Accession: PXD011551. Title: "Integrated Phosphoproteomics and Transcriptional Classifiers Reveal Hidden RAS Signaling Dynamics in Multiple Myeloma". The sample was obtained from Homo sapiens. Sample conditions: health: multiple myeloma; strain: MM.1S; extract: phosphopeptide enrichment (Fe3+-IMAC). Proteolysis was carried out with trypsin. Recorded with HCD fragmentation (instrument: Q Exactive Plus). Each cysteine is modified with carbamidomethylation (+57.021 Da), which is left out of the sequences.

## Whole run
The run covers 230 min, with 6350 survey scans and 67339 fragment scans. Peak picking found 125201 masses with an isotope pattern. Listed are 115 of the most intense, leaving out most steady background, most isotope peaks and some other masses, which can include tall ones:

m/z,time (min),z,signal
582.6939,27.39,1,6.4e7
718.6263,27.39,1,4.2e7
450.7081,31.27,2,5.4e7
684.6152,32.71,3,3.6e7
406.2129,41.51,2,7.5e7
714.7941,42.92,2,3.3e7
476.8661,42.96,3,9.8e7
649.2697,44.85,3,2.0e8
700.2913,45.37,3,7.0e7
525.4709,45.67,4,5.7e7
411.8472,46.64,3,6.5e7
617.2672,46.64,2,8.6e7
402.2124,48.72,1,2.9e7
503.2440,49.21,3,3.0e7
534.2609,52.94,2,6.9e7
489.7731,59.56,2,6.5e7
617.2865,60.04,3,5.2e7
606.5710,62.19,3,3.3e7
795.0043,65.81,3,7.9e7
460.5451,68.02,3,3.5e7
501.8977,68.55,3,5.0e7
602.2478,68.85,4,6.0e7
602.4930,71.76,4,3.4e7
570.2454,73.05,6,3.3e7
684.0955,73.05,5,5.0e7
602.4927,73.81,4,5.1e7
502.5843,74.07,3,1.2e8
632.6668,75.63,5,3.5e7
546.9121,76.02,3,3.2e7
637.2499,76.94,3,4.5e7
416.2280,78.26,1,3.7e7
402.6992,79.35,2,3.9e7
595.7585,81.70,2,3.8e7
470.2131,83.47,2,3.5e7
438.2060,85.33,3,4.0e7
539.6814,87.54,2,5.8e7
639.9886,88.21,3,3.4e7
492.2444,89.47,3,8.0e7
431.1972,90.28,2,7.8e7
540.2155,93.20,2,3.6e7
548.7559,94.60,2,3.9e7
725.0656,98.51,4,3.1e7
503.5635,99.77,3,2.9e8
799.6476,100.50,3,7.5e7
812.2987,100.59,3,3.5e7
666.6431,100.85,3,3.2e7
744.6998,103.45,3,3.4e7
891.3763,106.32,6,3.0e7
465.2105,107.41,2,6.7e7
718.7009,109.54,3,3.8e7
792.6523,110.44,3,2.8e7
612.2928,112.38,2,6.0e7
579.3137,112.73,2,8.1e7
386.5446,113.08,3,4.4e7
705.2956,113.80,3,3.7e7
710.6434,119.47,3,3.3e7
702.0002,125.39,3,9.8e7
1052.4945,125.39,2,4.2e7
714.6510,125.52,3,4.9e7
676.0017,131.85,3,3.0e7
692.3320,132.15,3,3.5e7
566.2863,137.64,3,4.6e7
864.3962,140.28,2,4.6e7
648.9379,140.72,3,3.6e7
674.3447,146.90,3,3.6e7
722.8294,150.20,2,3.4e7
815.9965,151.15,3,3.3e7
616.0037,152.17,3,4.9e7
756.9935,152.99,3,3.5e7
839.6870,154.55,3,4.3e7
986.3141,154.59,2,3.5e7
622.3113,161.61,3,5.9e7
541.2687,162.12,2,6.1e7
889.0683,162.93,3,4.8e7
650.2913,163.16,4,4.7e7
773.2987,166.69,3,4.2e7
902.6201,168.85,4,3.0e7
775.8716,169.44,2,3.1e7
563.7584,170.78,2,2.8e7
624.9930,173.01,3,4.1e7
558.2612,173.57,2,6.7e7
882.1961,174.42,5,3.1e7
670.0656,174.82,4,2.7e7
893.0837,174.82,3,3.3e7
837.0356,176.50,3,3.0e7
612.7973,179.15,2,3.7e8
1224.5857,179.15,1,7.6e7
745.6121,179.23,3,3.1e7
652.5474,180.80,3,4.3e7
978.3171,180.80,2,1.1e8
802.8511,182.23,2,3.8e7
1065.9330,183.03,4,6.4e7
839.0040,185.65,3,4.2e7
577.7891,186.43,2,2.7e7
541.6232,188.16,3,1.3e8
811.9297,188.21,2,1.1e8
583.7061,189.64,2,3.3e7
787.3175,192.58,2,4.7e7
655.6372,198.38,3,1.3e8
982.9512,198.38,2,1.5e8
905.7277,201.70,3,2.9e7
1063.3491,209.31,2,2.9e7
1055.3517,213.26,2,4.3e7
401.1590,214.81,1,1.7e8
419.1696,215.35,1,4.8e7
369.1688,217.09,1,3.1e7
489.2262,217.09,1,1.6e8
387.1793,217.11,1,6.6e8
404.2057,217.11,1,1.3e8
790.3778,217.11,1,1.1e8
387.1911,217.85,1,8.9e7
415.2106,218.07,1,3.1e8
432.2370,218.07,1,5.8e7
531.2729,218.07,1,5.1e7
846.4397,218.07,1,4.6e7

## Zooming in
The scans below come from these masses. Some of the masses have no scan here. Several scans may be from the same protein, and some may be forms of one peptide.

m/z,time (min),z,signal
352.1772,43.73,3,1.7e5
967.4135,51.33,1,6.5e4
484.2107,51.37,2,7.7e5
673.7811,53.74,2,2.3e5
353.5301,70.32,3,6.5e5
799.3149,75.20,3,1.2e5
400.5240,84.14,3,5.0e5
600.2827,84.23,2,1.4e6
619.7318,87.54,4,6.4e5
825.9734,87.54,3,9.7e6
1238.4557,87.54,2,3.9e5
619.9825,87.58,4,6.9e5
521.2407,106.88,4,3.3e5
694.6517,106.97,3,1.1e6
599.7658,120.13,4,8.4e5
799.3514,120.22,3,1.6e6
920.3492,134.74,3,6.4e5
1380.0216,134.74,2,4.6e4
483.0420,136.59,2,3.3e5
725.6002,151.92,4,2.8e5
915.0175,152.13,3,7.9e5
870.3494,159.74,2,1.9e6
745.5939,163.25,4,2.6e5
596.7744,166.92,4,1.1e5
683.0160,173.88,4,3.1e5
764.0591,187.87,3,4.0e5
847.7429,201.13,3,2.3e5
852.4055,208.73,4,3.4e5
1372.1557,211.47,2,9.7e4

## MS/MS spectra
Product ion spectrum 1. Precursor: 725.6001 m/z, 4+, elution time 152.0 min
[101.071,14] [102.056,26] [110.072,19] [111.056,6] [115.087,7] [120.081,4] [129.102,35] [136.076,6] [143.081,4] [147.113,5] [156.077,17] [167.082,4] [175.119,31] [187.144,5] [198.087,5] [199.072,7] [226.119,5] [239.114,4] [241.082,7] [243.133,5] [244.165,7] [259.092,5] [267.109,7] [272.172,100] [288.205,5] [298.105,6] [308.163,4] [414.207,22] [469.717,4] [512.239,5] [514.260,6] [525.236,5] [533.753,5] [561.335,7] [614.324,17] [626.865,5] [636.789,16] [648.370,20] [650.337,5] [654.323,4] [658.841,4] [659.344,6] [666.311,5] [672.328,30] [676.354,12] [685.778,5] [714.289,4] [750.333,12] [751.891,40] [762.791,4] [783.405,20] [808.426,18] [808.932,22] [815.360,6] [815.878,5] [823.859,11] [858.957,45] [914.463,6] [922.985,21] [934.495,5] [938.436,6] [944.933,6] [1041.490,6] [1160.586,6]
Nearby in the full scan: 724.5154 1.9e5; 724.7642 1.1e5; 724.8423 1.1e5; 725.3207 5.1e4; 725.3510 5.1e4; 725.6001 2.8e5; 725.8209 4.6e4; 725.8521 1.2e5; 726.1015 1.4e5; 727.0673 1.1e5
Possible sequences:
#1 EREVTGS[+79.9663]SQQTLWRPEGTQSTATLR selected as M+1 (55%)
#2 EREVTGSS[+79.9663]QQTLWRPEGTQSTATLR selected as M+1 (35%)
#3 EREVT[+79.9663]GSSQQTLWRPEGTQSTATLR selected as M+1 (5%)
Source protein: Transmembrane channel-like protein 6 (TMC6, Q7Z403)
Annotation (best match): 101.071 imm. Q; 102.056 a1; 175.119 y1; 288.205 y2; 308.163 b5++; 514.260 b4; 561.335 y5; 648.370 y6; 650.337 y12-NH3++; 654.323 b6-H2O; 658.841 y12++; 659.344 y12++ M+1; 672.328 b6; 751.891 y13++; 808.426 y14++; 808.932 y14++ M+1; 858.957 y15++; 914.463 y16-NH3++; 922.985 y16++; 934.495 y9; 1160.586 y11

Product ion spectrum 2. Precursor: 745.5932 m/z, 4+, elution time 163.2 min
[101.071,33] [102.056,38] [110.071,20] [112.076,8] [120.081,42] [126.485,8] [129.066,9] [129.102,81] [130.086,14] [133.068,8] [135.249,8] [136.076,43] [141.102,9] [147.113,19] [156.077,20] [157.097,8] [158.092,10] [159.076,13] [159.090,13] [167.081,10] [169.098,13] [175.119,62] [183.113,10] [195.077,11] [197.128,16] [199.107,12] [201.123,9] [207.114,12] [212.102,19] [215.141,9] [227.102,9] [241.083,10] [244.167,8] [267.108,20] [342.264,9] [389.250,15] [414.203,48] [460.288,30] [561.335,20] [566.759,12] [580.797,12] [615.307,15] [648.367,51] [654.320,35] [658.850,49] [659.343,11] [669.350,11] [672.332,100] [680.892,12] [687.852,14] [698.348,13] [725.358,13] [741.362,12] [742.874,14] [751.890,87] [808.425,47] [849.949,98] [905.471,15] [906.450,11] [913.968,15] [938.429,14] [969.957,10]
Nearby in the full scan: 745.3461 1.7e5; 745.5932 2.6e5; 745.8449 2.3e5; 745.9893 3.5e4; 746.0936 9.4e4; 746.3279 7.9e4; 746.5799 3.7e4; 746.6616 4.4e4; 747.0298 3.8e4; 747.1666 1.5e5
Possible sequences:
#1 EREVTGSS[+79.9663]QQT[+79.9663]LWRPEGTQSTATLR selected as M+1 (55%)
#2 EREVTGS[+79.9663]SQQT[+79.9663]LWRPEGTQSTATLR selected as M+1 (35%)
#3 EREVTGS[+79.9663]S[+79.9663]QQTLWRPEGTQSTATLR selected as M+1 (5%)
Source protein: Transmembrane channel-like protein 6 (TMC6, Q7Z403)
Annotation (best match): 101.071 imm. Q; 102.056 a1; 158.092 y1-NH3; 159.076 int TG; 159.090 imm. W; 175.119 y1; 183.113 int VT-H2O; 199.107 int PE-CO; 201.123 int VT; 227.102 int PE; 389.250 y3; 460.288 y4; 561.335 y5; 580.797 y11++; 615.307 b5; 648.367 y6; 654.320 b6-H2O; 658.850 y12++; 672.332 b6; 751.890 y13++; 808.425 y14++; 849.949 y15-H3PO4++

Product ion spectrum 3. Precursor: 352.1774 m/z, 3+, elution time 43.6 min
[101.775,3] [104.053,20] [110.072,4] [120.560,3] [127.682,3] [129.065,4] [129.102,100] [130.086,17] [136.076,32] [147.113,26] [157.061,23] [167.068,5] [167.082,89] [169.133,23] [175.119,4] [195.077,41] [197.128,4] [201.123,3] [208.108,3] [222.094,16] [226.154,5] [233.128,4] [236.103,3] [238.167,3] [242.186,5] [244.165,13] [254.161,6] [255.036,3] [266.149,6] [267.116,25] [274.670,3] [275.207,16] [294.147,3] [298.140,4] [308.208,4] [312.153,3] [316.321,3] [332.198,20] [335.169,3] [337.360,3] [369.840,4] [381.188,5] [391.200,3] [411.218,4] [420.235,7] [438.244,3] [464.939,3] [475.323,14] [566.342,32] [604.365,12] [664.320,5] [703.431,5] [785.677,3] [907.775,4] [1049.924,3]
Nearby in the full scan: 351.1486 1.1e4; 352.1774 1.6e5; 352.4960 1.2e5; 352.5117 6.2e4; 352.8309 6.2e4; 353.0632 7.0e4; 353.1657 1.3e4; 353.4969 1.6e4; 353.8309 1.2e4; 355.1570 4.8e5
Possible sequences:
#1 SS[+79.9663]PVESLKK (55%)
#2 S[+79.9663]SPVESLKK (40%)
Source protein: Eukaryotic translation initiation factor 4E transporter (EIF4ENIF1, Q9NRA8)
Annotation (best match): 129.102 y1-H2O; 130.086 y1-NH3; 147.113 y1; 157.061 b2-H3PO4; 238.167 y4++; 255.036 b2; 275.207 y2; 475.323 y4; 604.365 y5; 703.431 y6

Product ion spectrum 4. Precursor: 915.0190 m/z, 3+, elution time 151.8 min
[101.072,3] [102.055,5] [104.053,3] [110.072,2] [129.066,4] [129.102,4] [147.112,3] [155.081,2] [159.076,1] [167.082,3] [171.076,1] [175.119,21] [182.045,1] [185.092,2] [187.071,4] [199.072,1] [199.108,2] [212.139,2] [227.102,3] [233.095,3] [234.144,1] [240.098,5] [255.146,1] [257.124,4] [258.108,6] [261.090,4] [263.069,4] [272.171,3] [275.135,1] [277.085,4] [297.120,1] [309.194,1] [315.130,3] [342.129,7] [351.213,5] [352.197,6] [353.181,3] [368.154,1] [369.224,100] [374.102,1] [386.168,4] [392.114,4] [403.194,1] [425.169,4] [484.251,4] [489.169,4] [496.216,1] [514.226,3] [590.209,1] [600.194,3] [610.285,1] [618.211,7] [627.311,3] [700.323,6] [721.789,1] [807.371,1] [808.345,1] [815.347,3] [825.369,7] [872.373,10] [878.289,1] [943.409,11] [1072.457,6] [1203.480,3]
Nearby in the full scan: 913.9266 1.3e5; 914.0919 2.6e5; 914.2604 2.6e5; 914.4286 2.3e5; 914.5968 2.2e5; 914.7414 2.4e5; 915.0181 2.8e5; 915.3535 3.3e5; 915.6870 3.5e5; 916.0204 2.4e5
Possible sequences:
#1 AGEQQLS[+79.9663]EPEDM[+15.9949]EMEAGDTDDPPR (90%)
#2 AGEQQLS[+79.9663]EPEDMEM[+15.9949]EAGDTDDPPR (5%)
Source protein: Ubiquitin carboxyl-terminal hydrolase 7 (USP7, Q93009)
Annotation (best match): 101.072 a2; 102.055 imm. E; 104.053 imm. M; 129.066 b2; 159.076 int GE-CO; 175.119 y1; 187.071 int GE; 199.108 int EP-CO; 227.102 int EP; 233.095 int EM-CO; 240.098 b3-H2O; 255.146 y2-NH3; 257.124 int QQ; 258.108 b3; 261.090 int EM; 263.069 int DM[+15.9949]; 272.171 y2; 277.085 int M[+15.9949]E; 297.120 int GEQ-H2O; 315.130 int GEQ; 342.129 int PED; 351.213 y3-H2O; 352.197 y3-NH3; 368.154 b4-H2O; 369.224 y3; 374.102 int EDM[+15.9949]-H2O; 386.168 b4; 392.114 int EDM[+15.9949]; 425.169 int DDPP; 484.251 y4; 496.216 b5-H2O; 514.226 b5; 610.285 b6-NH3; 618.211 int PEDM[+15.9949]E; 627.311 b6; 700.323 y6; 815.347 y7; 825.369 b8-H3PO4; 872.373 y8; 943.409 y9; 1072.457 y10; 1203.480 y11

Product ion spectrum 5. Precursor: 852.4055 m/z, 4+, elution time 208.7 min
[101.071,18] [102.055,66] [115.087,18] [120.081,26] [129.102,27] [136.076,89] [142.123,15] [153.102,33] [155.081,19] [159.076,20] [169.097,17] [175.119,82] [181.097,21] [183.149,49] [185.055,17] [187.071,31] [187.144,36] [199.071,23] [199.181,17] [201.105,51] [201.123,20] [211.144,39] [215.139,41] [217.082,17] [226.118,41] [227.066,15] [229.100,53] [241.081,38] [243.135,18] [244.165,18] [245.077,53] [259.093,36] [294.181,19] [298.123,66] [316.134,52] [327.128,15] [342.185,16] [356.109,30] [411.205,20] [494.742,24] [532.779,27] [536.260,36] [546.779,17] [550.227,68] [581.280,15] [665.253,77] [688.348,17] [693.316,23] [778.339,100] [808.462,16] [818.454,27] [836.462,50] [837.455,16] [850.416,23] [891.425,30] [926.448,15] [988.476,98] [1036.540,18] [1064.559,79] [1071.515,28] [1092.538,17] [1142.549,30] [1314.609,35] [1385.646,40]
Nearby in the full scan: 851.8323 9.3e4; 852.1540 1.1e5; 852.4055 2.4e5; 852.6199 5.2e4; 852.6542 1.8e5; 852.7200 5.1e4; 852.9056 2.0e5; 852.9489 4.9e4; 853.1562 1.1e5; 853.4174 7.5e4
Possible sequences:
#1 LTPRPSPSPMIESTPMSIAGDAT[+79.9663]PLLDEMDR selected as M+1 (90%)
Source protein: Transcription elongation factor SPT6 (SUPT6H, Q7KZ85)
Annotation: 102.055 imm. E; 159.076 int DA-CO; 175.119 y1; 183.149 int PL-CO; 187.071 int DA; 187.144 a2; 199.071 int ES-H2O; 201.105 int PM-CO; 201.123 int SI; 211.144 int PL; 215.139 b2; 217.082 int ES; 227.066 int DE-H2O; 229.100 int PM; 243.135 int IE; 245.077 int DE; 294.181 b3-H2O; 298.123 int SPM-H2O; 316.134 int SPM; 342.185 int PMI; 494.742 y8++; 532.779 b10++; 536.260 y9-H3PO4++; 550.227 y4; 665.253 y5; 688.348 b13-H2O++; 693.316 y13-H3PO4++; 778.339 y6; 808.462 a8; 818.454 b8-H2O; 836.462 b8; 891.425 y7; 988.476 y8; 1064.559 b10; 1071.515 y9-H3PO4; 1142.549 y10-H3PO4; 1385.646 y13-H3PO4

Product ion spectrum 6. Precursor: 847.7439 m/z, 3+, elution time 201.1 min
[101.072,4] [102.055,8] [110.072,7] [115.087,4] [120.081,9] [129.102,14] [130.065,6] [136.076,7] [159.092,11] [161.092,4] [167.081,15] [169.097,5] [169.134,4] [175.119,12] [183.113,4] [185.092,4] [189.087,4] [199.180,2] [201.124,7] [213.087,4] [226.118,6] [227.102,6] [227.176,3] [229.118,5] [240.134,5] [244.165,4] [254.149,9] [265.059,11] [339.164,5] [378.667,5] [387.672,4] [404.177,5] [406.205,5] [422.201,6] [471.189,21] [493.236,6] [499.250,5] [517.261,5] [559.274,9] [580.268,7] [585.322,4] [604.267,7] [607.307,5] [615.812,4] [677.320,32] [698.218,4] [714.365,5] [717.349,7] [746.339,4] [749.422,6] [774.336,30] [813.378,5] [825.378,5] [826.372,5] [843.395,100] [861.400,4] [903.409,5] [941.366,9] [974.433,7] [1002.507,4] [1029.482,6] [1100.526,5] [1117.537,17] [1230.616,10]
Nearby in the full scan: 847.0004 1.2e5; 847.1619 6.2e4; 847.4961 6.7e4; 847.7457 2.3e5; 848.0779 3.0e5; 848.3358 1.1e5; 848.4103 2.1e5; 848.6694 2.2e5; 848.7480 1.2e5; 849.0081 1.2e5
Possible sequences:
#1 TSNTLEKDLDLLASVPS[+79.9663]PSSSGSR (99%)
Source protein: Stromal membrane-associated protein 2 (SMAP2, Q8WU79)
Annotation: 102.055 imm. E; 161.092 a2; 167.081 int PS-H2O; 175.119 y1; 185.092 int PS; 189.087 b2; 199.180 int LL-CO; 201.124 int DL-CO; 227.176 int LL; 229.118 int DL; 265.059 int PS[+79.9663]; 339.164 y7++; 404.177 b4; 406.205 y4; 422.201 y9-H3PO4++; 471.189 y9++; 493.236 y5; 499.250 b5-H2O; 517.261 b5; 559.274 b10++; 580.268 y6; 615.812 b11++; 677.320 y7; 746.339 y8-H3PO4; 843.395 y9-H3PO4; 941.366 y9; 1002.507 b9; 1117.537 b10; 1230.616 b11

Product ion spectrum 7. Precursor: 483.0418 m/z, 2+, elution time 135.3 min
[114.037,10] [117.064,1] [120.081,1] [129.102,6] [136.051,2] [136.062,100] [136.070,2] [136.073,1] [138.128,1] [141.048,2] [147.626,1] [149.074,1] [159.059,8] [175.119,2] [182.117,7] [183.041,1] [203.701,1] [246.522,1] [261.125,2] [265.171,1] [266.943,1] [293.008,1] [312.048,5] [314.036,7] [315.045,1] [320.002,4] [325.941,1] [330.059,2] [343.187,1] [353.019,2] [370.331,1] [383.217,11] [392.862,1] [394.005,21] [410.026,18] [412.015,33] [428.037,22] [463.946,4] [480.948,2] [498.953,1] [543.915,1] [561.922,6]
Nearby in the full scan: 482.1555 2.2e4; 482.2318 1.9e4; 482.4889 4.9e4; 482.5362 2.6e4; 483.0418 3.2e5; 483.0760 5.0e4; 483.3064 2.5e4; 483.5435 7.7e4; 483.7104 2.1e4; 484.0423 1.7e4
Possible sequences: no peptide assigned

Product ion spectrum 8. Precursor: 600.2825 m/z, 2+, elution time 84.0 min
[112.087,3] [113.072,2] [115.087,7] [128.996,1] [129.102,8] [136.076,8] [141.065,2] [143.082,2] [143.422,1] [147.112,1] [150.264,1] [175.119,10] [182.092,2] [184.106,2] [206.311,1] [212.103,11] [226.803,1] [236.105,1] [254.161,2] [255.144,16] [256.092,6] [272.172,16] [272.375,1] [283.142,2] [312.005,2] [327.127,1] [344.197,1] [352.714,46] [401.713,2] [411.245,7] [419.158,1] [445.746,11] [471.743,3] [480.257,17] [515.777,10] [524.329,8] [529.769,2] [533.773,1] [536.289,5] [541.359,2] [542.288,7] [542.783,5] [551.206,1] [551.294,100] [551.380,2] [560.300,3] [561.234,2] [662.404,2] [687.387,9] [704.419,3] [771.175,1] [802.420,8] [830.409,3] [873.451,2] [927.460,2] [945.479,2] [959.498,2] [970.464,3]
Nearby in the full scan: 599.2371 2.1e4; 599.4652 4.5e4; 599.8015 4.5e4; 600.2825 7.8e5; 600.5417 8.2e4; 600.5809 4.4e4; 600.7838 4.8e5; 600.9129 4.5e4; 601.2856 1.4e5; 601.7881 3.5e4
Possible sequences:
#1 AAS[+79.9663]ADYLRPR (99%)
Source protein: Eukaryotic translation initiation factor 4E transporter (EIF4ENIF1, Q9NRA8)
Annotation: 112.087 imm. R-NH3; 115.087 a2; 136.076 imm. Y; 143.082 b2; 175.119 y1; 212.103 b3-H3PO4; 254.161 y2-H2O; 255.144 y2-NH3; 272.172 y2; 283.142 b4-H3PO4; 344.197 y5-NH3++; 352.714 y5++; 401.713 y6-NH3++; 411.245 y3-NH3; 445.746 y7++; 480.257 y8-H3PO4++; 515.777 y9-H3PO4++; 524.329 y4-NH3; 541.359 y4; 551.294 parent-H3PO4++; 561.234 b6-H3PO4; 687.387 y5-NH3; 704.419 y5; 802.420 y6-NH3; 830.409 b8-H3PO4; 873.451 y7-NH3; 927.460 b9-H3PO4; 959.498 y8-H3PO4

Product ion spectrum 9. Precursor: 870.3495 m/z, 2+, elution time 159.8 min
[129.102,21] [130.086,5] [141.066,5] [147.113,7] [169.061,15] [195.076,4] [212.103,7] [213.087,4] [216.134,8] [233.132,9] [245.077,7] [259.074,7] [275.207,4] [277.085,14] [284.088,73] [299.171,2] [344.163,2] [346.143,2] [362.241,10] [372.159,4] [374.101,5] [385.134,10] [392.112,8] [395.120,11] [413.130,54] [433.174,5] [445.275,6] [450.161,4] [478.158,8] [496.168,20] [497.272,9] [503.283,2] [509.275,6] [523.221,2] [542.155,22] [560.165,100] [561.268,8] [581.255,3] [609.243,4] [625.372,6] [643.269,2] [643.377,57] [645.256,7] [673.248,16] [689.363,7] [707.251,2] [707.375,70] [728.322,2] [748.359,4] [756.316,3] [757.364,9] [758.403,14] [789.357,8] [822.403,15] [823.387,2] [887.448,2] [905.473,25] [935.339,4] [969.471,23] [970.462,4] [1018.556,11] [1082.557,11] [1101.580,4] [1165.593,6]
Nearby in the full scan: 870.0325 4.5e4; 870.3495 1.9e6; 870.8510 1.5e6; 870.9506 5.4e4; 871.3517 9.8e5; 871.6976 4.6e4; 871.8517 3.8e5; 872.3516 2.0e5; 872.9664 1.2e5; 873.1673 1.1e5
Possible sequences:
#1 S[+79.9663]TGDSQNLGSSS[+79.9663]PSKK (35%)
#2 S[+79.9663]TGDSQNLGSS[+79.9663]SPSKK (25%)
#3 S[+79.9663]TGDSQNLGS[+79.9663]SSPSKK (20%)
Source protein: Growth arrest-specific protein 7 (GAS7, O60861), if the peptide is right
Annotation (best match): 129.102 y1-H2O; 130.086 y1-NH3; 147.113 y1; 275.207 y2; 362.241 y3; 970.462 y9

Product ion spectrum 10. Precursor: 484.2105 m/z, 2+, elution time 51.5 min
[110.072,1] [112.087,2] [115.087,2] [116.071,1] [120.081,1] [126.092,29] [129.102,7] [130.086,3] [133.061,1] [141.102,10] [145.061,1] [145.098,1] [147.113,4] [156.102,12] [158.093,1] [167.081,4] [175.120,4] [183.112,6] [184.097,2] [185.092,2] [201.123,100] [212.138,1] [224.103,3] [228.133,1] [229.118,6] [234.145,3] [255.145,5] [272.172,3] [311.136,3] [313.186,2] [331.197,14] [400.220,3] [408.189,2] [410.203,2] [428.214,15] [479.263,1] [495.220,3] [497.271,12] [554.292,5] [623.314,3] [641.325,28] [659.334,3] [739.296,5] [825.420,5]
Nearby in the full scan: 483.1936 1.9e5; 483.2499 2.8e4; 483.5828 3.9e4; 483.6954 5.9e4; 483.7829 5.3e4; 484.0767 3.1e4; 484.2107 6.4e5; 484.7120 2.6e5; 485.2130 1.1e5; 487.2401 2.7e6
Possible sequences:
#1 DISGPS[+79.9663]PSK (98%)
Source protein: Methylthioribulose-1-phosphate dehydratase (APIP, Q96GX9)
Annotation: 129.102 y1-H2O; 130.086 y1-NH3; 145.061 int SG; 147.113 y1; 167.081 int PS-H2O; 185.092 int PS; 201.123 a2; 229.118 b2; 234.145 y2; 313.186 y3-H2O; 331.197 y3; 400.220 y4-H3PO4; 497.271 y5-H3PO4; 554.292 y6-H3PO4; 641.325 y7-H3PO4; 739.296 y7

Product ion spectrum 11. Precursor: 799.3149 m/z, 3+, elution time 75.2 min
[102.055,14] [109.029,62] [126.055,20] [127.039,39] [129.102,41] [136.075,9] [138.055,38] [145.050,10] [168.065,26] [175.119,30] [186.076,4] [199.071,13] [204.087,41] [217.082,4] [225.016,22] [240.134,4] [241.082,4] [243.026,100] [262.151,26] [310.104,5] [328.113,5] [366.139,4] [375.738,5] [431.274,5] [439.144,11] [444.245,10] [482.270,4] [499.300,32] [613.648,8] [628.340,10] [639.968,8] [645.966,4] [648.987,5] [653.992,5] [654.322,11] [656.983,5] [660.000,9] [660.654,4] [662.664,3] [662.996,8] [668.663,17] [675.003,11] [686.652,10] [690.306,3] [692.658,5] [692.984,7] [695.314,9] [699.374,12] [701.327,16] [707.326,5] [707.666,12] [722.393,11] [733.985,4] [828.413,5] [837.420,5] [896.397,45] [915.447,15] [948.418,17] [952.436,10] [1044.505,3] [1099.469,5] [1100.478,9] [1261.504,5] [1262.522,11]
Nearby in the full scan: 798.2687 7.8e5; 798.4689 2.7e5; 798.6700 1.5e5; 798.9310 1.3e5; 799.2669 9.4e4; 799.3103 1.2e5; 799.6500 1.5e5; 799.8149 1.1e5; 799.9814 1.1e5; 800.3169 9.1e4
Possible sequences:
#1 KSLDS[+79.9663]DESEDEEDDYQQKR (55%)
#2 KSLDSDES[+79.9663]EDEEDDYQQKR (30%)
Source protein: 28 kDa heat- and acid-stable phosphoprotein (PDAP1, Q13442)
Annotation (best match): 102.055 imm. E; 136.075 imm. Y; 175.119 y1; 431.274 y3; 444.245 b4; 722.393 y5; 837.420 y6; 952.436 y7

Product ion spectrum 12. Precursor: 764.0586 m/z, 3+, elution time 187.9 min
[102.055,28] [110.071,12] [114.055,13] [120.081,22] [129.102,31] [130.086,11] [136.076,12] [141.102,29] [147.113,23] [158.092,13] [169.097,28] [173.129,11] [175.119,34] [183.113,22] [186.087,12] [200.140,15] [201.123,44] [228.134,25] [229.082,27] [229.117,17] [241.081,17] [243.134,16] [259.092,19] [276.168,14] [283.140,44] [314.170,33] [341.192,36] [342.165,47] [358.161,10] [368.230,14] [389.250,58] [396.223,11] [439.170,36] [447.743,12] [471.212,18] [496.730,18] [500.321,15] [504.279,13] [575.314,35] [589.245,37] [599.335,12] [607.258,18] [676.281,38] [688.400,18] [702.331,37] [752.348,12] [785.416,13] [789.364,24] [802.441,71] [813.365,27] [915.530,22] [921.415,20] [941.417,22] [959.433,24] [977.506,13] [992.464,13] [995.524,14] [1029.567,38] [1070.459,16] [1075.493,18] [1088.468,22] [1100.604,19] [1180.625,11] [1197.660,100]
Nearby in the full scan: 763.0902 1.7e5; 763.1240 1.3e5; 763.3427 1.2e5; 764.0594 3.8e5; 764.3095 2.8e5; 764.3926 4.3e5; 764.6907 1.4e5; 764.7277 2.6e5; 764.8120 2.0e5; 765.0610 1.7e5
Possible sequences:
#1 TRT[+79.9663]PASINATPANINLADLTR (95%)
Source protein: Transcription elongation factor SPT6 (SUPT6H, Q7KZ85)
Annotation: 141.102 int PA-CO; 158.092 y1-NH3; 169.097 int PA; 173.129 int SI-CO; 175.119 y1; 183.113 int SI-H2O; 186.087 int NA; 200.140 int IN-CO; 201.123 int SI; 228.134 int IN; 229.117 int DL; 276.168 y2; 283.140 int PAN; 341.192 b3-H3PO4; 389.250 y3; 396.223 int PANI; 439.170 b3; 447.743 b9-H3PO4++; 496.730 b9++; 504.279 y4; 575.314 y5; 589.245 b5-H2O; 599.335 y11++; 607.258 b5; 676.281 b6-H2O; 688.400 y6; 785.416 y7-NH3; 789.364 b7-H2O; 802.441 y7; 915.530 y8; 921.415 b8; 992.464 b9; 995.524 b10-H3PO4; 1029.567 y9; 1075.493 b10-H2O; 1100.604 y10; 1180.625 y11-NH3; 1197.660 y11

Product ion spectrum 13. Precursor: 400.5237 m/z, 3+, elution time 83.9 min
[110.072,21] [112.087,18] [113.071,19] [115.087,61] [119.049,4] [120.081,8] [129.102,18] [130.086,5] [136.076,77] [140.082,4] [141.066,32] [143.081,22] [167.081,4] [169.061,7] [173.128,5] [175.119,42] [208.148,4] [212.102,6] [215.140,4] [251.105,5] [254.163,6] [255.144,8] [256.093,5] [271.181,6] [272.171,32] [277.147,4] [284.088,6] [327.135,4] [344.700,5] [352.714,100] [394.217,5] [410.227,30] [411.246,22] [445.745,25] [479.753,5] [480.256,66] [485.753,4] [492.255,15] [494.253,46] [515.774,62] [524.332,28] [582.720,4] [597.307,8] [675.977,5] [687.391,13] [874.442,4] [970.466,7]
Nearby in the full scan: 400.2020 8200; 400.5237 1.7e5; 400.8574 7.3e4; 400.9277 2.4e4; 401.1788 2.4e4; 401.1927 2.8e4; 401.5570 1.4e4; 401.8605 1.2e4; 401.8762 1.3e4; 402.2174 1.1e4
The same neutral mass as scan 8, at another charge and at about the same time. The peaks in common include that scan's b2, y1, y2, y5++ and y7++.
Possible sequences:
#1 AAS[+79.9663]ADYLRPR (99%)
Source protein: Eukaryotic translation initiation factor 4E transporter (EIF4ENIF1, Q9NRA8)
Annotation: 112.087 imm. R-NH3; 115.087 a2; 136.076 imm. Y; 143.081 b2; 175.119 y1; 212.102 b3-H3PO4; 254.163 y2-H2O; 255.144 y2-NH3; 271.181 y4++; 272.171 y2; 352.714 y5++; 410.227 y6++; 411.246 y3-NH3; 445.745 y7++; 480.256 y8-H3PO4++; 515.774 y9-H3PO4++; 524.332 y4-NH3; 687.391 y5-NH3

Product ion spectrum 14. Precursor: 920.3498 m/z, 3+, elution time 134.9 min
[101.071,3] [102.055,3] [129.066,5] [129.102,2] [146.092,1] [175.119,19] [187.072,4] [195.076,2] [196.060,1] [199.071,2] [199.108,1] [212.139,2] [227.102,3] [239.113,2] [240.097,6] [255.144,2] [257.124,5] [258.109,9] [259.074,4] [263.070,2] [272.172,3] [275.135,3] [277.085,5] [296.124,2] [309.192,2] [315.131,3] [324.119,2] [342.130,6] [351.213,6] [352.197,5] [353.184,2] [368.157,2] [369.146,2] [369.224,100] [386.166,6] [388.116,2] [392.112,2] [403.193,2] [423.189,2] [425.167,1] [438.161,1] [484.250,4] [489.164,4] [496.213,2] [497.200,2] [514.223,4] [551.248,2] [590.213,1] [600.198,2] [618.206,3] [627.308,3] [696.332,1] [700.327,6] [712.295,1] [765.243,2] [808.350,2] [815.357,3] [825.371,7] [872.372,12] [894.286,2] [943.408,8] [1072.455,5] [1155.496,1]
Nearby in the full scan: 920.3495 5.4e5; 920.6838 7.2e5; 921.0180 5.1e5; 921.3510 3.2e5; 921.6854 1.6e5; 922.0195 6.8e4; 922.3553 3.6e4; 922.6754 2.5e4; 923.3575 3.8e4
Relative to scan 4, the neutral mass is about 15.99 Da heavier. Recurring here: scan 4's y2, y3, y4, y6, y7, y8, y9 and y10.
Possible sequences:
#1 AGEQQLS[+79.9663]EPEDM[+15.9949]EM[+15.9949]EAGDTDDPPR (99%)
Source protein: Ubiquitin carboxyl-terminal hydrolase 7 (USP7, Q93009)
Annotation: 101.071 a2; 102.055 imm. E; 129.066 b2; 175.119 y1; 187.072 int GE; 199.108 int EP-CO; 227.102 int EP; 240.097 b3-H2O; 255.144 y2-NH3; 257.124 int QQ; 258.109 b3; 259.074 int M[+15.9949]E-H2O; 263.070 int DM[+15.9949]; 272.172 y2; 277.085 int M[+15.9949]E; 315.131 int GEQ; 324.119 int PED-H2O; 342.130 int PED; 351.213 y3-H2O; 352.197 y3-NH3; 368.157 b4-H2O; 369.146 b4-NH3; 369.224 y3; 386.166 b4; 392.112 int EDM[+15.9949]; 425.167 int DDPP; 484.250 y4; 489.164 int PEDM[+15.9949]; 496.213 b5-H2O; 497.200 b5-NH3; 514.223 b5; 618.206 int PEDM[+15.9949]E; 627.308 b6; 696.332 b7-H3PO4; 700.327 y6; 765.243 int PEDM[+15.9949]EM[+15.9949]; 815.357 y7; 825.371 b8-H3PO4; 872.372 y8; 943.408 y9; 1072.455 y10; 1155.496 y11-CH4SO

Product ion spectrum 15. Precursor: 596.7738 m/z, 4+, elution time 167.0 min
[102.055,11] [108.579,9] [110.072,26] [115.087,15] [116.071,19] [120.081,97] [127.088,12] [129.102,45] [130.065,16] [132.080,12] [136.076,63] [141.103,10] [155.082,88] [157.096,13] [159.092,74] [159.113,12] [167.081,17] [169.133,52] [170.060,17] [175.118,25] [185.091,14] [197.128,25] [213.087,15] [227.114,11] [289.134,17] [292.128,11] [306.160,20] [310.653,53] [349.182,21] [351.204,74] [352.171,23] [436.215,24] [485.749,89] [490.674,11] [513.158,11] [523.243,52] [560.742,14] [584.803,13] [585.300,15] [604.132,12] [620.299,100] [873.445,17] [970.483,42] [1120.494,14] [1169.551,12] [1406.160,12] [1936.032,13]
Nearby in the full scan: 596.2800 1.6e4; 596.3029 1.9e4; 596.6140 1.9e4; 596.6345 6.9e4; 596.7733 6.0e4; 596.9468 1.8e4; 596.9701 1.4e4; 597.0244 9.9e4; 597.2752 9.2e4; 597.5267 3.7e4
Possible sequences:
#1 WFKDHYQDPVPGIT[+79.9663]PSSSSR (90%)
Source protein: Transcription elongation factor SPT6 (SUPT6H, Q7KZ85)
Annotation: 110.072 imm. H; 120.081 imm. F; 127.088 int PG-CO; 136.076 imm. Y; 155.082 int PG; 157.096 int PS-CO; 159.092 imm. W; 167.081 int PS-H2O; 169.133 int PV-CO; 175.118 y1; 185.091 int PS; 197.128 int PV; 213.087 int DP; 292.128 int YQ; 306.160 a2; 310.653 y6++; 349.182 y3; 351.204 int PVPG; 352.171 y7-H3PO4++; 436.215 y4; 485.749 y10-H3PO4++; 523.243 y5; 560.742 b8++; 620.299 y6; 873.445 y9-H3PO4; 970.483 y10-H3PO4; 1120.494 b8

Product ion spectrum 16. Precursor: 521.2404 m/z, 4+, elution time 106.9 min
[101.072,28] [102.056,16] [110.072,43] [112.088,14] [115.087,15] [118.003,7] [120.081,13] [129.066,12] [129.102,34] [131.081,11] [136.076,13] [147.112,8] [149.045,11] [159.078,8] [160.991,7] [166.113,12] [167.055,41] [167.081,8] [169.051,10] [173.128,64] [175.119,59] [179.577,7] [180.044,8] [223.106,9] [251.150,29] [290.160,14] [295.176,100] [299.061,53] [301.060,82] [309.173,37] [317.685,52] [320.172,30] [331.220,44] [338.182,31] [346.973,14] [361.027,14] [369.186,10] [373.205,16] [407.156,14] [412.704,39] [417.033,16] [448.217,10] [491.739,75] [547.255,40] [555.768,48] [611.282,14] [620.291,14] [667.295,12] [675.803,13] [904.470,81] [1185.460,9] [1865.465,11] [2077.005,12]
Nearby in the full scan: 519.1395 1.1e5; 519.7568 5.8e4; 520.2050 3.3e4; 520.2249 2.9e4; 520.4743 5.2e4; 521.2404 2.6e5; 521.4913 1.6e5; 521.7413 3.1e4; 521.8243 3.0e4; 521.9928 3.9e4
Possible sequences:
#1 SLHLS[+79.9663]PQEQSASYQDRR (98%)
Source protein: Kinetochore-associated protein DSN1 homolog (DSN1, Q9H410)
Annotation: 101.072 imm. Q; 102.056 imm. E; 110.072 imm. H; 112.088 imm. R-NH3; 131.081 int SA-CO; 136.076 imm. Y; 159.078 int SA; 166.113 y2++; 173.128 a2; 175.119 y1; 251.150 int LH; 309.173 b6-H3PO4++; 320.172 b3-H2O; 331.220 y2; 338.182 b3; 369.186 y5++; 373.205 b7-H3PO4++; 407.156 int YQD; 412.704 y6++; 491.739 y8++; 547.255 y9-NH3++; 555.768 y9++; 611.282 y10-H2O++; 620.291 y10++; 675.803 y11-NH3++

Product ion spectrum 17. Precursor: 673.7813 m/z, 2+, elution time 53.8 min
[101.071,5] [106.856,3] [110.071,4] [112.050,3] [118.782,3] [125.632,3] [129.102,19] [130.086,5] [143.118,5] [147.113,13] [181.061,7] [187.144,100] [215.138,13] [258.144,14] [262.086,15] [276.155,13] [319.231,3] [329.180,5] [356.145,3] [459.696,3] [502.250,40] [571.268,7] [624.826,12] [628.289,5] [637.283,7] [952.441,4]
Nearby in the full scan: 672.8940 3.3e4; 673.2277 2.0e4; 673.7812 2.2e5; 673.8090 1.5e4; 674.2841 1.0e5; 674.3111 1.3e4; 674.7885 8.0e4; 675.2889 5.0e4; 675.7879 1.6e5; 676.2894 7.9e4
Possible sequences:
#1 TLNM[+15.9949]TTS[+79.9663]PEEK (90%)
#2 TLNM[+15.9949]T[+79.9663]TSPEEK (5%)
Source protein: GMP synthase [glutamine-hydrolyzing] (GMPS, P49915)
Annotation (best match): 129.102 y1-H2O; 130.086 y1-NH3; 147.113 y1; 187.144 a2; 215.138 b2; 258.144 y2-H2O; 262.086 int NM[+15.9949]; 276.155 y2; 329.180 b3; 356.145 int PEE; 502.250 y4; 571.268 y5-H3PO4

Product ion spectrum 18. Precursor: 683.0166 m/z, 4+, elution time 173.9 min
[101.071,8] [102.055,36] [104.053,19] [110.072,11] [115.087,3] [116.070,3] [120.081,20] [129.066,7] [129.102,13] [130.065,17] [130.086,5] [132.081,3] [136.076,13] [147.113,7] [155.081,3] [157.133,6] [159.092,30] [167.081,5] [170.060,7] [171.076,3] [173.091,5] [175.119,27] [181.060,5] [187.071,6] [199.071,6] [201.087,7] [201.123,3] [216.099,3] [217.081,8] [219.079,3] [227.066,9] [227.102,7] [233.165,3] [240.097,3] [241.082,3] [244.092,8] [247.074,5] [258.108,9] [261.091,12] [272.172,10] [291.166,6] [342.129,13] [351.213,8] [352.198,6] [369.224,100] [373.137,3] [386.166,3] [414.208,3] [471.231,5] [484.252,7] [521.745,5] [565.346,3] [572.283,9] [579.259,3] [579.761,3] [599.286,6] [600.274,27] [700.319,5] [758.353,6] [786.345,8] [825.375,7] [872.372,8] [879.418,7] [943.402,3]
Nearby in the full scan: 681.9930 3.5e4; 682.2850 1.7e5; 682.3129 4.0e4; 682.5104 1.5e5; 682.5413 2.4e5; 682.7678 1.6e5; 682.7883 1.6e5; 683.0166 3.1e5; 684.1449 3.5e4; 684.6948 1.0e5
Possible sequences:
#1 AGEQQLS[+79.9663]EPEDMEMEAGDTDDPPR selected as M+2 (98%)
Source protein: Ubiquitin carboxyl-terminal hydrolase 7 (USP7, Q93009)
Annotation: 101.071 a2; 102.055 imm. E; 104.053 imm. M; 129.066 b2; 175.119 y1; 240.097 b3-H2O; 244.092 int AGD; 258.108 b3; 272.172 y2; 342.129 int PED; 351.213 y3-H2O; 352.198 y3-NH3; 369.224 y3; 373.137 int EAGD; 386.166 b4; 484.252 y4; 700.319 y6; 825.375 b8-H3PO4; 872.372 y8; 943.402 y9

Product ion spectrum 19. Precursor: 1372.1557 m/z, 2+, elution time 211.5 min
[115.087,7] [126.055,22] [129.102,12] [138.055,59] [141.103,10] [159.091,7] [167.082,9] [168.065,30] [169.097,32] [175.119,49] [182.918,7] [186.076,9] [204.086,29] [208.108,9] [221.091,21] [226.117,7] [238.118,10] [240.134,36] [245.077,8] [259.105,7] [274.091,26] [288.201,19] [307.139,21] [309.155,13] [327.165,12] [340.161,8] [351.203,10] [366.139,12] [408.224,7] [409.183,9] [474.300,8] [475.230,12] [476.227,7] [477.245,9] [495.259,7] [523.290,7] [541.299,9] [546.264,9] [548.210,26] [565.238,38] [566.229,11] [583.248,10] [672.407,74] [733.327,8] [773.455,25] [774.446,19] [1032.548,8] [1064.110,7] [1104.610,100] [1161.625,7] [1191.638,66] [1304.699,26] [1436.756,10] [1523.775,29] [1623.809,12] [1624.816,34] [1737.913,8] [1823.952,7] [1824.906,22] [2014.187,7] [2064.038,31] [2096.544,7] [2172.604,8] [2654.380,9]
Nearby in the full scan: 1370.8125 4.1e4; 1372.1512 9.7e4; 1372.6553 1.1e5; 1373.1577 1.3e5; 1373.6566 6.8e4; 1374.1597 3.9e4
Possible sequences:
#1 GNSSS[+79.9663]PAPAASITSMLSPSFTPTSVIR (50%)
#2 GNSS[+79.9663]SPAPAASITSMLSPSFTPTSVIR (25%)
#3 GNSSSPAPAASITS[+79.9663]MLSPSFTPTSVIR (5%)
Source protein: Eukaryotic translation initiation factor 4E transporter (EIF4ENIF1, Q9NRA8)
Annotation (best match): 175.119 y1; 240.134 int APA; 259.105 b3; 288.201 y2; 327.165 int PAAS; 408.224 int PAPAA; 474.300 y4; 495.259 int PAPAAS; 541.299 int PAASIT; 583.248 b7-H3PO4; 672.407 y6; 773.455 y7; 1104.610 y10; 1191.638 y11; 1304.699 y12; 1623.809 y15; 1823.952 y17

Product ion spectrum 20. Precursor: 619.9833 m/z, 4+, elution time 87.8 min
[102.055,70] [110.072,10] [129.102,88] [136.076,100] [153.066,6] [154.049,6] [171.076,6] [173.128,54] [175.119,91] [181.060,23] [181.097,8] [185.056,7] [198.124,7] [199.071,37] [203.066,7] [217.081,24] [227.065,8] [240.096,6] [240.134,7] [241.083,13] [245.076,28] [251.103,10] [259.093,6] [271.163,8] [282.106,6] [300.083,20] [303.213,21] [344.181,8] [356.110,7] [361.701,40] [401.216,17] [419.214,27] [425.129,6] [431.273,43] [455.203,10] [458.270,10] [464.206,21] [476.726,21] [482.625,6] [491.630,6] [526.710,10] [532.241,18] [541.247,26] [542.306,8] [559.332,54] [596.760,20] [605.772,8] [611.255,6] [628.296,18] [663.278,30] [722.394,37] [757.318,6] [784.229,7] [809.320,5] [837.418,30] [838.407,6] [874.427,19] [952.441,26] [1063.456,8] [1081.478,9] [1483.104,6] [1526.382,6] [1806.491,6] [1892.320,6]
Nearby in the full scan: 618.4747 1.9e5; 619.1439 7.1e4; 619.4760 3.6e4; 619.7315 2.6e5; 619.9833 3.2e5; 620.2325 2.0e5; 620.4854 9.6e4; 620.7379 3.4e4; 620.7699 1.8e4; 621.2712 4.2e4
Possible sequences:
#1 KSLDS[+79.9663]DES[+79.9663]EDEEDDYQQKR selected as M+1 (50%)
#2 KS[+79.9663]LDSDES[+79.9663]EDEEDDYQQKR selected as M+1 (45%)
Source protein: 28 kDa heat- and acid-stable phosphoprotein (PDAP1, Q13442)
Annotation (best match): 102.055 imm. E; 136.076 imm. Y; 175.119 y1; 198.124 b2-H2O; 217.081 int DE-CO; 227.065 int DE-H2O; 241.083 int EE-H2O; 245.076 int DE; 259.093 int EE; 303.213 y2; 361.701 y5++; 419.214 y6++; 431.273 y3; 476.726 y7++; 532.241 y8-H2O++; 541.247 y8++; 542.306 y4-NH3; 559.332 y4; 596.760 y9-H2O++; 605.772 y9++; 611.255 b5; 628.296 b6-H3PO4; 663.278 y10++; 722.394 y5; 837.418 y6; 952.441 y7; 1081.478 y8

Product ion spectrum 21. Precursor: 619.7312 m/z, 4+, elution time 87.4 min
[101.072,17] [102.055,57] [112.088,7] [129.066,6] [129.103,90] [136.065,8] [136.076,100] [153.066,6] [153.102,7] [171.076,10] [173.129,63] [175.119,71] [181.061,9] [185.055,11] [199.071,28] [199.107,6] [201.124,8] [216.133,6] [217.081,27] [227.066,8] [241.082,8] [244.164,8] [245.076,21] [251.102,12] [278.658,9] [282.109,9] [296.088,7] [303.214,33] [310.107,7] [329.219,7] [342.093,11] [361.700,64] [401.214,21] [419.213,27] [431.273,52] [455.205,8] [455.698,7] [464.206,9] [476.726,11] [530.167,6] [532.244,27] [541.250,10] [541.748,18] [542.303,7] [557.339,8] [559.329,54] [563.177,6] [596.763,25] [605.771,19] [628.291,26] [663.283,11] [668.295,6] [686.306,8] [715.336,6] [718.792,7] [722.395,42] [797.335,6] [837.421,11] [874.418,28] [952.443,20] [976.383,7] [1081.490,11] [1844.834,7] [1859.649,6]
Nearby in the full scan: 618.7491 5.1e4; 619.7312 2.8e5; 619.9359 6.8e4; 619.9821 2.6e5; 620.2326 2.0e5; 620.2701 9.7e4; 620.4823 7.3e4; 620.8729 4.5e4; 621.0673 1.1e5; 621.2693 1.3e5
Possible sequences:
#1 KSLDS[+79.9663]DES[+79.9663]EDEEDDYQQKR (98%)
Source protein: 28 kDa heat- and acid-stable phosphoprotein (PDAP1, Q13442)
Annotation: 101.072 imm. Q; 102.055 imm. E; 112.088 imm. R-NH3; 136.076 imm. Y; 173.129 int SL-CO; 175.119 y1; 199.107 b2-NH3; 201.124 int SL; 216.133 b2; 217.081 int DE-CO; 227.066 int DE-H2O; 245.076 int DE; 303.214 y2; 329.219 b3; 361.700 y5++; 419.213 y6++; 431.273 y3; 476.726 y7++; 532.244 y8-H2O++; 541.250 y8++; 542.303 y4-NH3; 559.329 y4; 596.763 y9-H2O++; 605.771 y9++; 628.291 b6-H3PO4; 663.283 y10++; 718.792 y11-H2O++; 722.395 y5; 837.421 y6; 952.443 y7; 1081.490 y8

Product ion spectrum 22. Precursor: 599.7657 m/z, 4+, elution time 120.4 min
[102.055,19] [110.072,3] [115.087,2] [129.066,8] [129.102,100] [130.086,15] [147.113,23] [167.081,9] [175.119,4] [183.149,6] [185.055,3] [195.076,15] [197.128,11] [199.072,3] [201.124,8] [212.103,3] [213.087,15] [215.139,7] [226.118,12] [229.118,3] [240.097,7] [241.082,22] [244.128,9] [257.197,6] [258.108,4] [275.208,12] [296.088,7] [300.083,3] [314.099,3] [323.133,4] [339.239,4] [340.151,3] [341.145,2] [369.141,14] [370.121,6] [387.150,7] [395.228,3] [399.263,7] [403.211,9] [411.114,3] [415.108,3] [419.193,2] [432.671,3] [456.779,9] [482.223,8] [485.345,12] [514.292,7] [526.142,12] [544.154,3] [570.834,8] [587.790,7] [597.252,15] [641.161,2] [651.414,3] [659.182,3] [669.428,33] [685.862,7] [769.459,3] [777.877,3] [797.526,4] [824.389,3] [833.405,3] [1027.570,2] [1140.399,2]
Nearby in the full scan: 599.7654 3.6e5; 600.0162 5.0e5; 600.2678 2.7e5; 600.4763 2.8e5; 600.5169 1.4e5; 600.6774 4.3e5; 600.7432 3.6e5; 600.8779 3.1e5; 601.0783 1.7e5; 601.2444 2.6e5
Possible sequences:
#1 QEEIDES[+79.9663]DDDLDDKPSPIKK (99%)
Source protein: Arf-GAP with SH3 domain, ANK repeat and PH domain-containing protein 1 (ASAP1, Q9ULH1)
Annotation: 102.055 imm. E; 129.102 y1-H2O; 130.086 y1-NH3; 147.113 y1; 201.124 int ID-CO; 229.118 int ID; 240.097 b2-H2O; 241.082 b2-NH3; 244.128 int DK; 257.197 y2-H2O; 258.108 b2; 275.208 y2; 339.239 int PIK; 369.141 b3-H2O; 370.121 b3-NH3; 387.150 b3; 395.228 int PSPI; 399.263 y7++; 456.779 y8++; 482.223 b4-H2O; 485.345 y4; 514.292 y9++; 570.834 y10++; 597.252 b5-H2O; 651.414 y6-H2O; 669.428 y6; 685.862 y12++; 797.526 y7; 1027.570 y9

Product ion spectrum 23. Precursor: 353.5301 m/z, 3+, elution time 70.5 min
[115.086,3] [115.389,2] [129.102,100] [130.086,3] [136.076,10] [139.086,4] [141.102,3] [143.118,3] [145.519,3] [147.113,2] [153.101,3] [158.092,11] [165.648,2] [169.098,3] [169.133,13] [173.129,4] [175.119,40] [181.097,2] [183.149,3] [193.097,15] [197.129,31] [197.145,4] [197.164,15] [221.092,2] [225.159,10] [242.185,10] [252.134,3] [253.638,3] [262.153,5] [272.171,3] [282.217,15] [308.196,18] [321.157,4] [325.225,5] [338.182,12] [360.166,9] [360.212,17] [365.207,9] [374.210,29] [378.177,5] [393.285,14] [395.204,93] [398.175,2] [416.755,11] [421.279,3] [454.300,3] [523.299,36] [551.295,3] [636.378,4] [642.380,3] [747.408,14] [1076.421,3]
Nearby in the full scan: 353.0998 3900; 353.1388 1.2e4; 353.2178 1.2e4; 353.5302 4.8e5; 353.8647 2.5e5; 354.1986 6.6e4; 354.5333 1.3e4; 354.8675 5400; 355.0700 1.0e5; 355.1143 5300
Possible sequences:
#1 KLT[+79.9663]LKGYR (99%)
Source protein: Fermitin family homolog 3 (FERMT3, Q86UX7)
Annotation: 136.076 imm. Y; 158.092 y1-NH3; 175.119 y1; 193.097 int GY-CO; 221.092 int GY; 225.159 b2-NH3; 242.185 b2; 253.638 y4-NH3++; 262.153 y4++; 321.157 y2-NH3; 325.225 b3-H3PO4; 338.182 y2; 360.212 y6-H3PO4++; 378.177 y3-NH3; 395.204 y3; 416.755 y7-H3PO4++; 523.299 y4; 636.378 y5

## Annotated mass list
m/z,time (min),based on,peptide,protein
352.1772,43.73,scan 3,SS[+79.9663]PVESLKK (site uncertain),EIF4ENIF1
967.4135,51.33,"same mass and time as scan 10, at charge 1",DISGPS[+79.9663]PSK,APIP
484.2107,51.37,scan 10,DISGPS[+79.9663]PSK,APIP
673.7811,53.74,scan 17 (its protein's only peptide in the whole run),TLNM[+15.9949]TTS[+79.9663]PEEK (site uncertain),GMPS (rests on one peptide)
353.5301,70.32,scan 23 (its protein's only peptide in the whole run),KLT[+79.9663]LKGYR,FERMT3 (rests on one peptide)
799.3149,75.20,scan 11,KSLDS[+79.9663]DESEDEEDDYQQKR (site uncertain),PDAP1
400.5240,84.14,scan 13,AAS[+79.9663]ADYLRPR,EIF4ENIF1
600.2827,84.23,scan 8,AAS[+79.9663]ADYLRPR,EIF4ENIF1
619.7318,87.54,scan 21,KSLDS[+79.9663]DES[+79.9663]EDEEDDYQQKR,PDAP1
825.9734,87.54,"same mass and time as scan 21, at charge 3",KSLDS[+79.9663]DES[+79.9663]EDEEDDYQQKR,PDAP1
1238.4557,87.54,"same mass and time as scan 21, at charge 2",KSLDS[+79.9663]DES[+79.9663]EDEEDDYQQKR,PDAP1
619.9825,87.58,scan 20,KSLDS[+79.9663]DES[+79.9663]EDEEDDYQQKR selected as M+1 (site uncertain),PDAP1
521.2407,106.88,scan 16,SLHLS[+79.9663]PQEQSASYQDRR,DSN1
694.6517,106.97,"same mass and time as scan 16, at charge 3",SLHLS[+79.9663]PQEQSASYQDRR,DSN1
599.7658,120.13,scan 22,QEEIDES[+79.9663]DDDLDDKPSPIKK,ASAP1
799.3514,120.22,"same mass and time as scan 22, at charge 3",QEEIDES[+79.9663]DDDLDDKPSPIKK,ASAP1
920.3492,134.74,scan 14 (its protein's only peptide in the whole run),AGEQQLS[+79.9663]EPEDM[+15.9949]EM[+15.9949]EAGDTDDPPR,USP7 (rests on one peptide)
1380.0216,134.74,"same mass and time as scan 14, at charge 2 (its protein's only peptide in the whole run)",AGEQQLS[+79.9663]EPEDM[+15.9949]EM[+15.9949]EAGDTDDPPR,USP7 (rests on one peptide)
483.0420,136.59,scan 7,unknown,-
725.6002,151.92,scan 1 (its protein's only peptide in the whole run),EREVTGS[+79.9663]SQQTLWRPEGTQSTATLR selected as M+1 (site uncertain),TMC6 (rests on one peptide)
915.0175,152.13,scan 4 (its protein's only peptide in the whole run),AGEQQLS[+79.9663]EPEDM[+15.9949]EMEAGDTDDPPR (site uncertain),USP7 (rests on one peptide)
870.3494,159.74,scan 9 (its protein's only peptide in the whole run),S[+79.9663]TGDSQNLGSSS[+79.9663]PSKK (only a guess),"GAS7, if the peptide is right (rests on one peptide)"
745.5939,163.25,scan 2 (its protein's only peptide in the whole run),EREVTGSS[+79.9663]QQT[+79.9663]LWRPEGTQSTATLR selected as M+1 (site uncertain),TMC6 (rests on one peptide)
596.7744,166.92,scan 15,WFKDHYQDPVPGIT[+79.9663]PSSSSR,SUPT6H
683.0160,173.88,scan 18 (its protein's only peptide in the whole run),AGEQQLS[+79.9663]EPEDMEMEAGDTDDPPR selected as M+2,USP7 (rests on one peptide)
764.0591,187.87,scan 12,TRT[+79.9663]PASINATPANINLADLTR,SUPT6H
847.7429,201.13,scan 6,TSNTLEKDLDLLASVPS[+79.9663]PSSSGSR,SMAP2
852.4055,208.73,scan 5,LTPRPSPSPMIESTPMSIAGDAT[+79.9663]PLLDEMDR selected as M+1,SUPT6H
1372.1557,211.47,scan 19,GNSSS[+79.9663]PAPAASITSMLSPSFTPTSVIR (site uncertain),EIF4ENIF1

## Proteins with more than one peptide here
- Scans 3, 8, 13 and 19: 3 peptides of Eukaryotic translation initiation factor 4E transporter (EIF4ENIF1, Q9NRA8). These scans cover residues 77-85, 575-584 and 677-703 of its 985 residues.
- Scans 5, 12 and 15: 3 peptides of Transcription elongation factor SPT6 (SUPT6H, Q7KZ85). These scans cover residues 1510-1550 and 1696-1726 of its 1726 residues.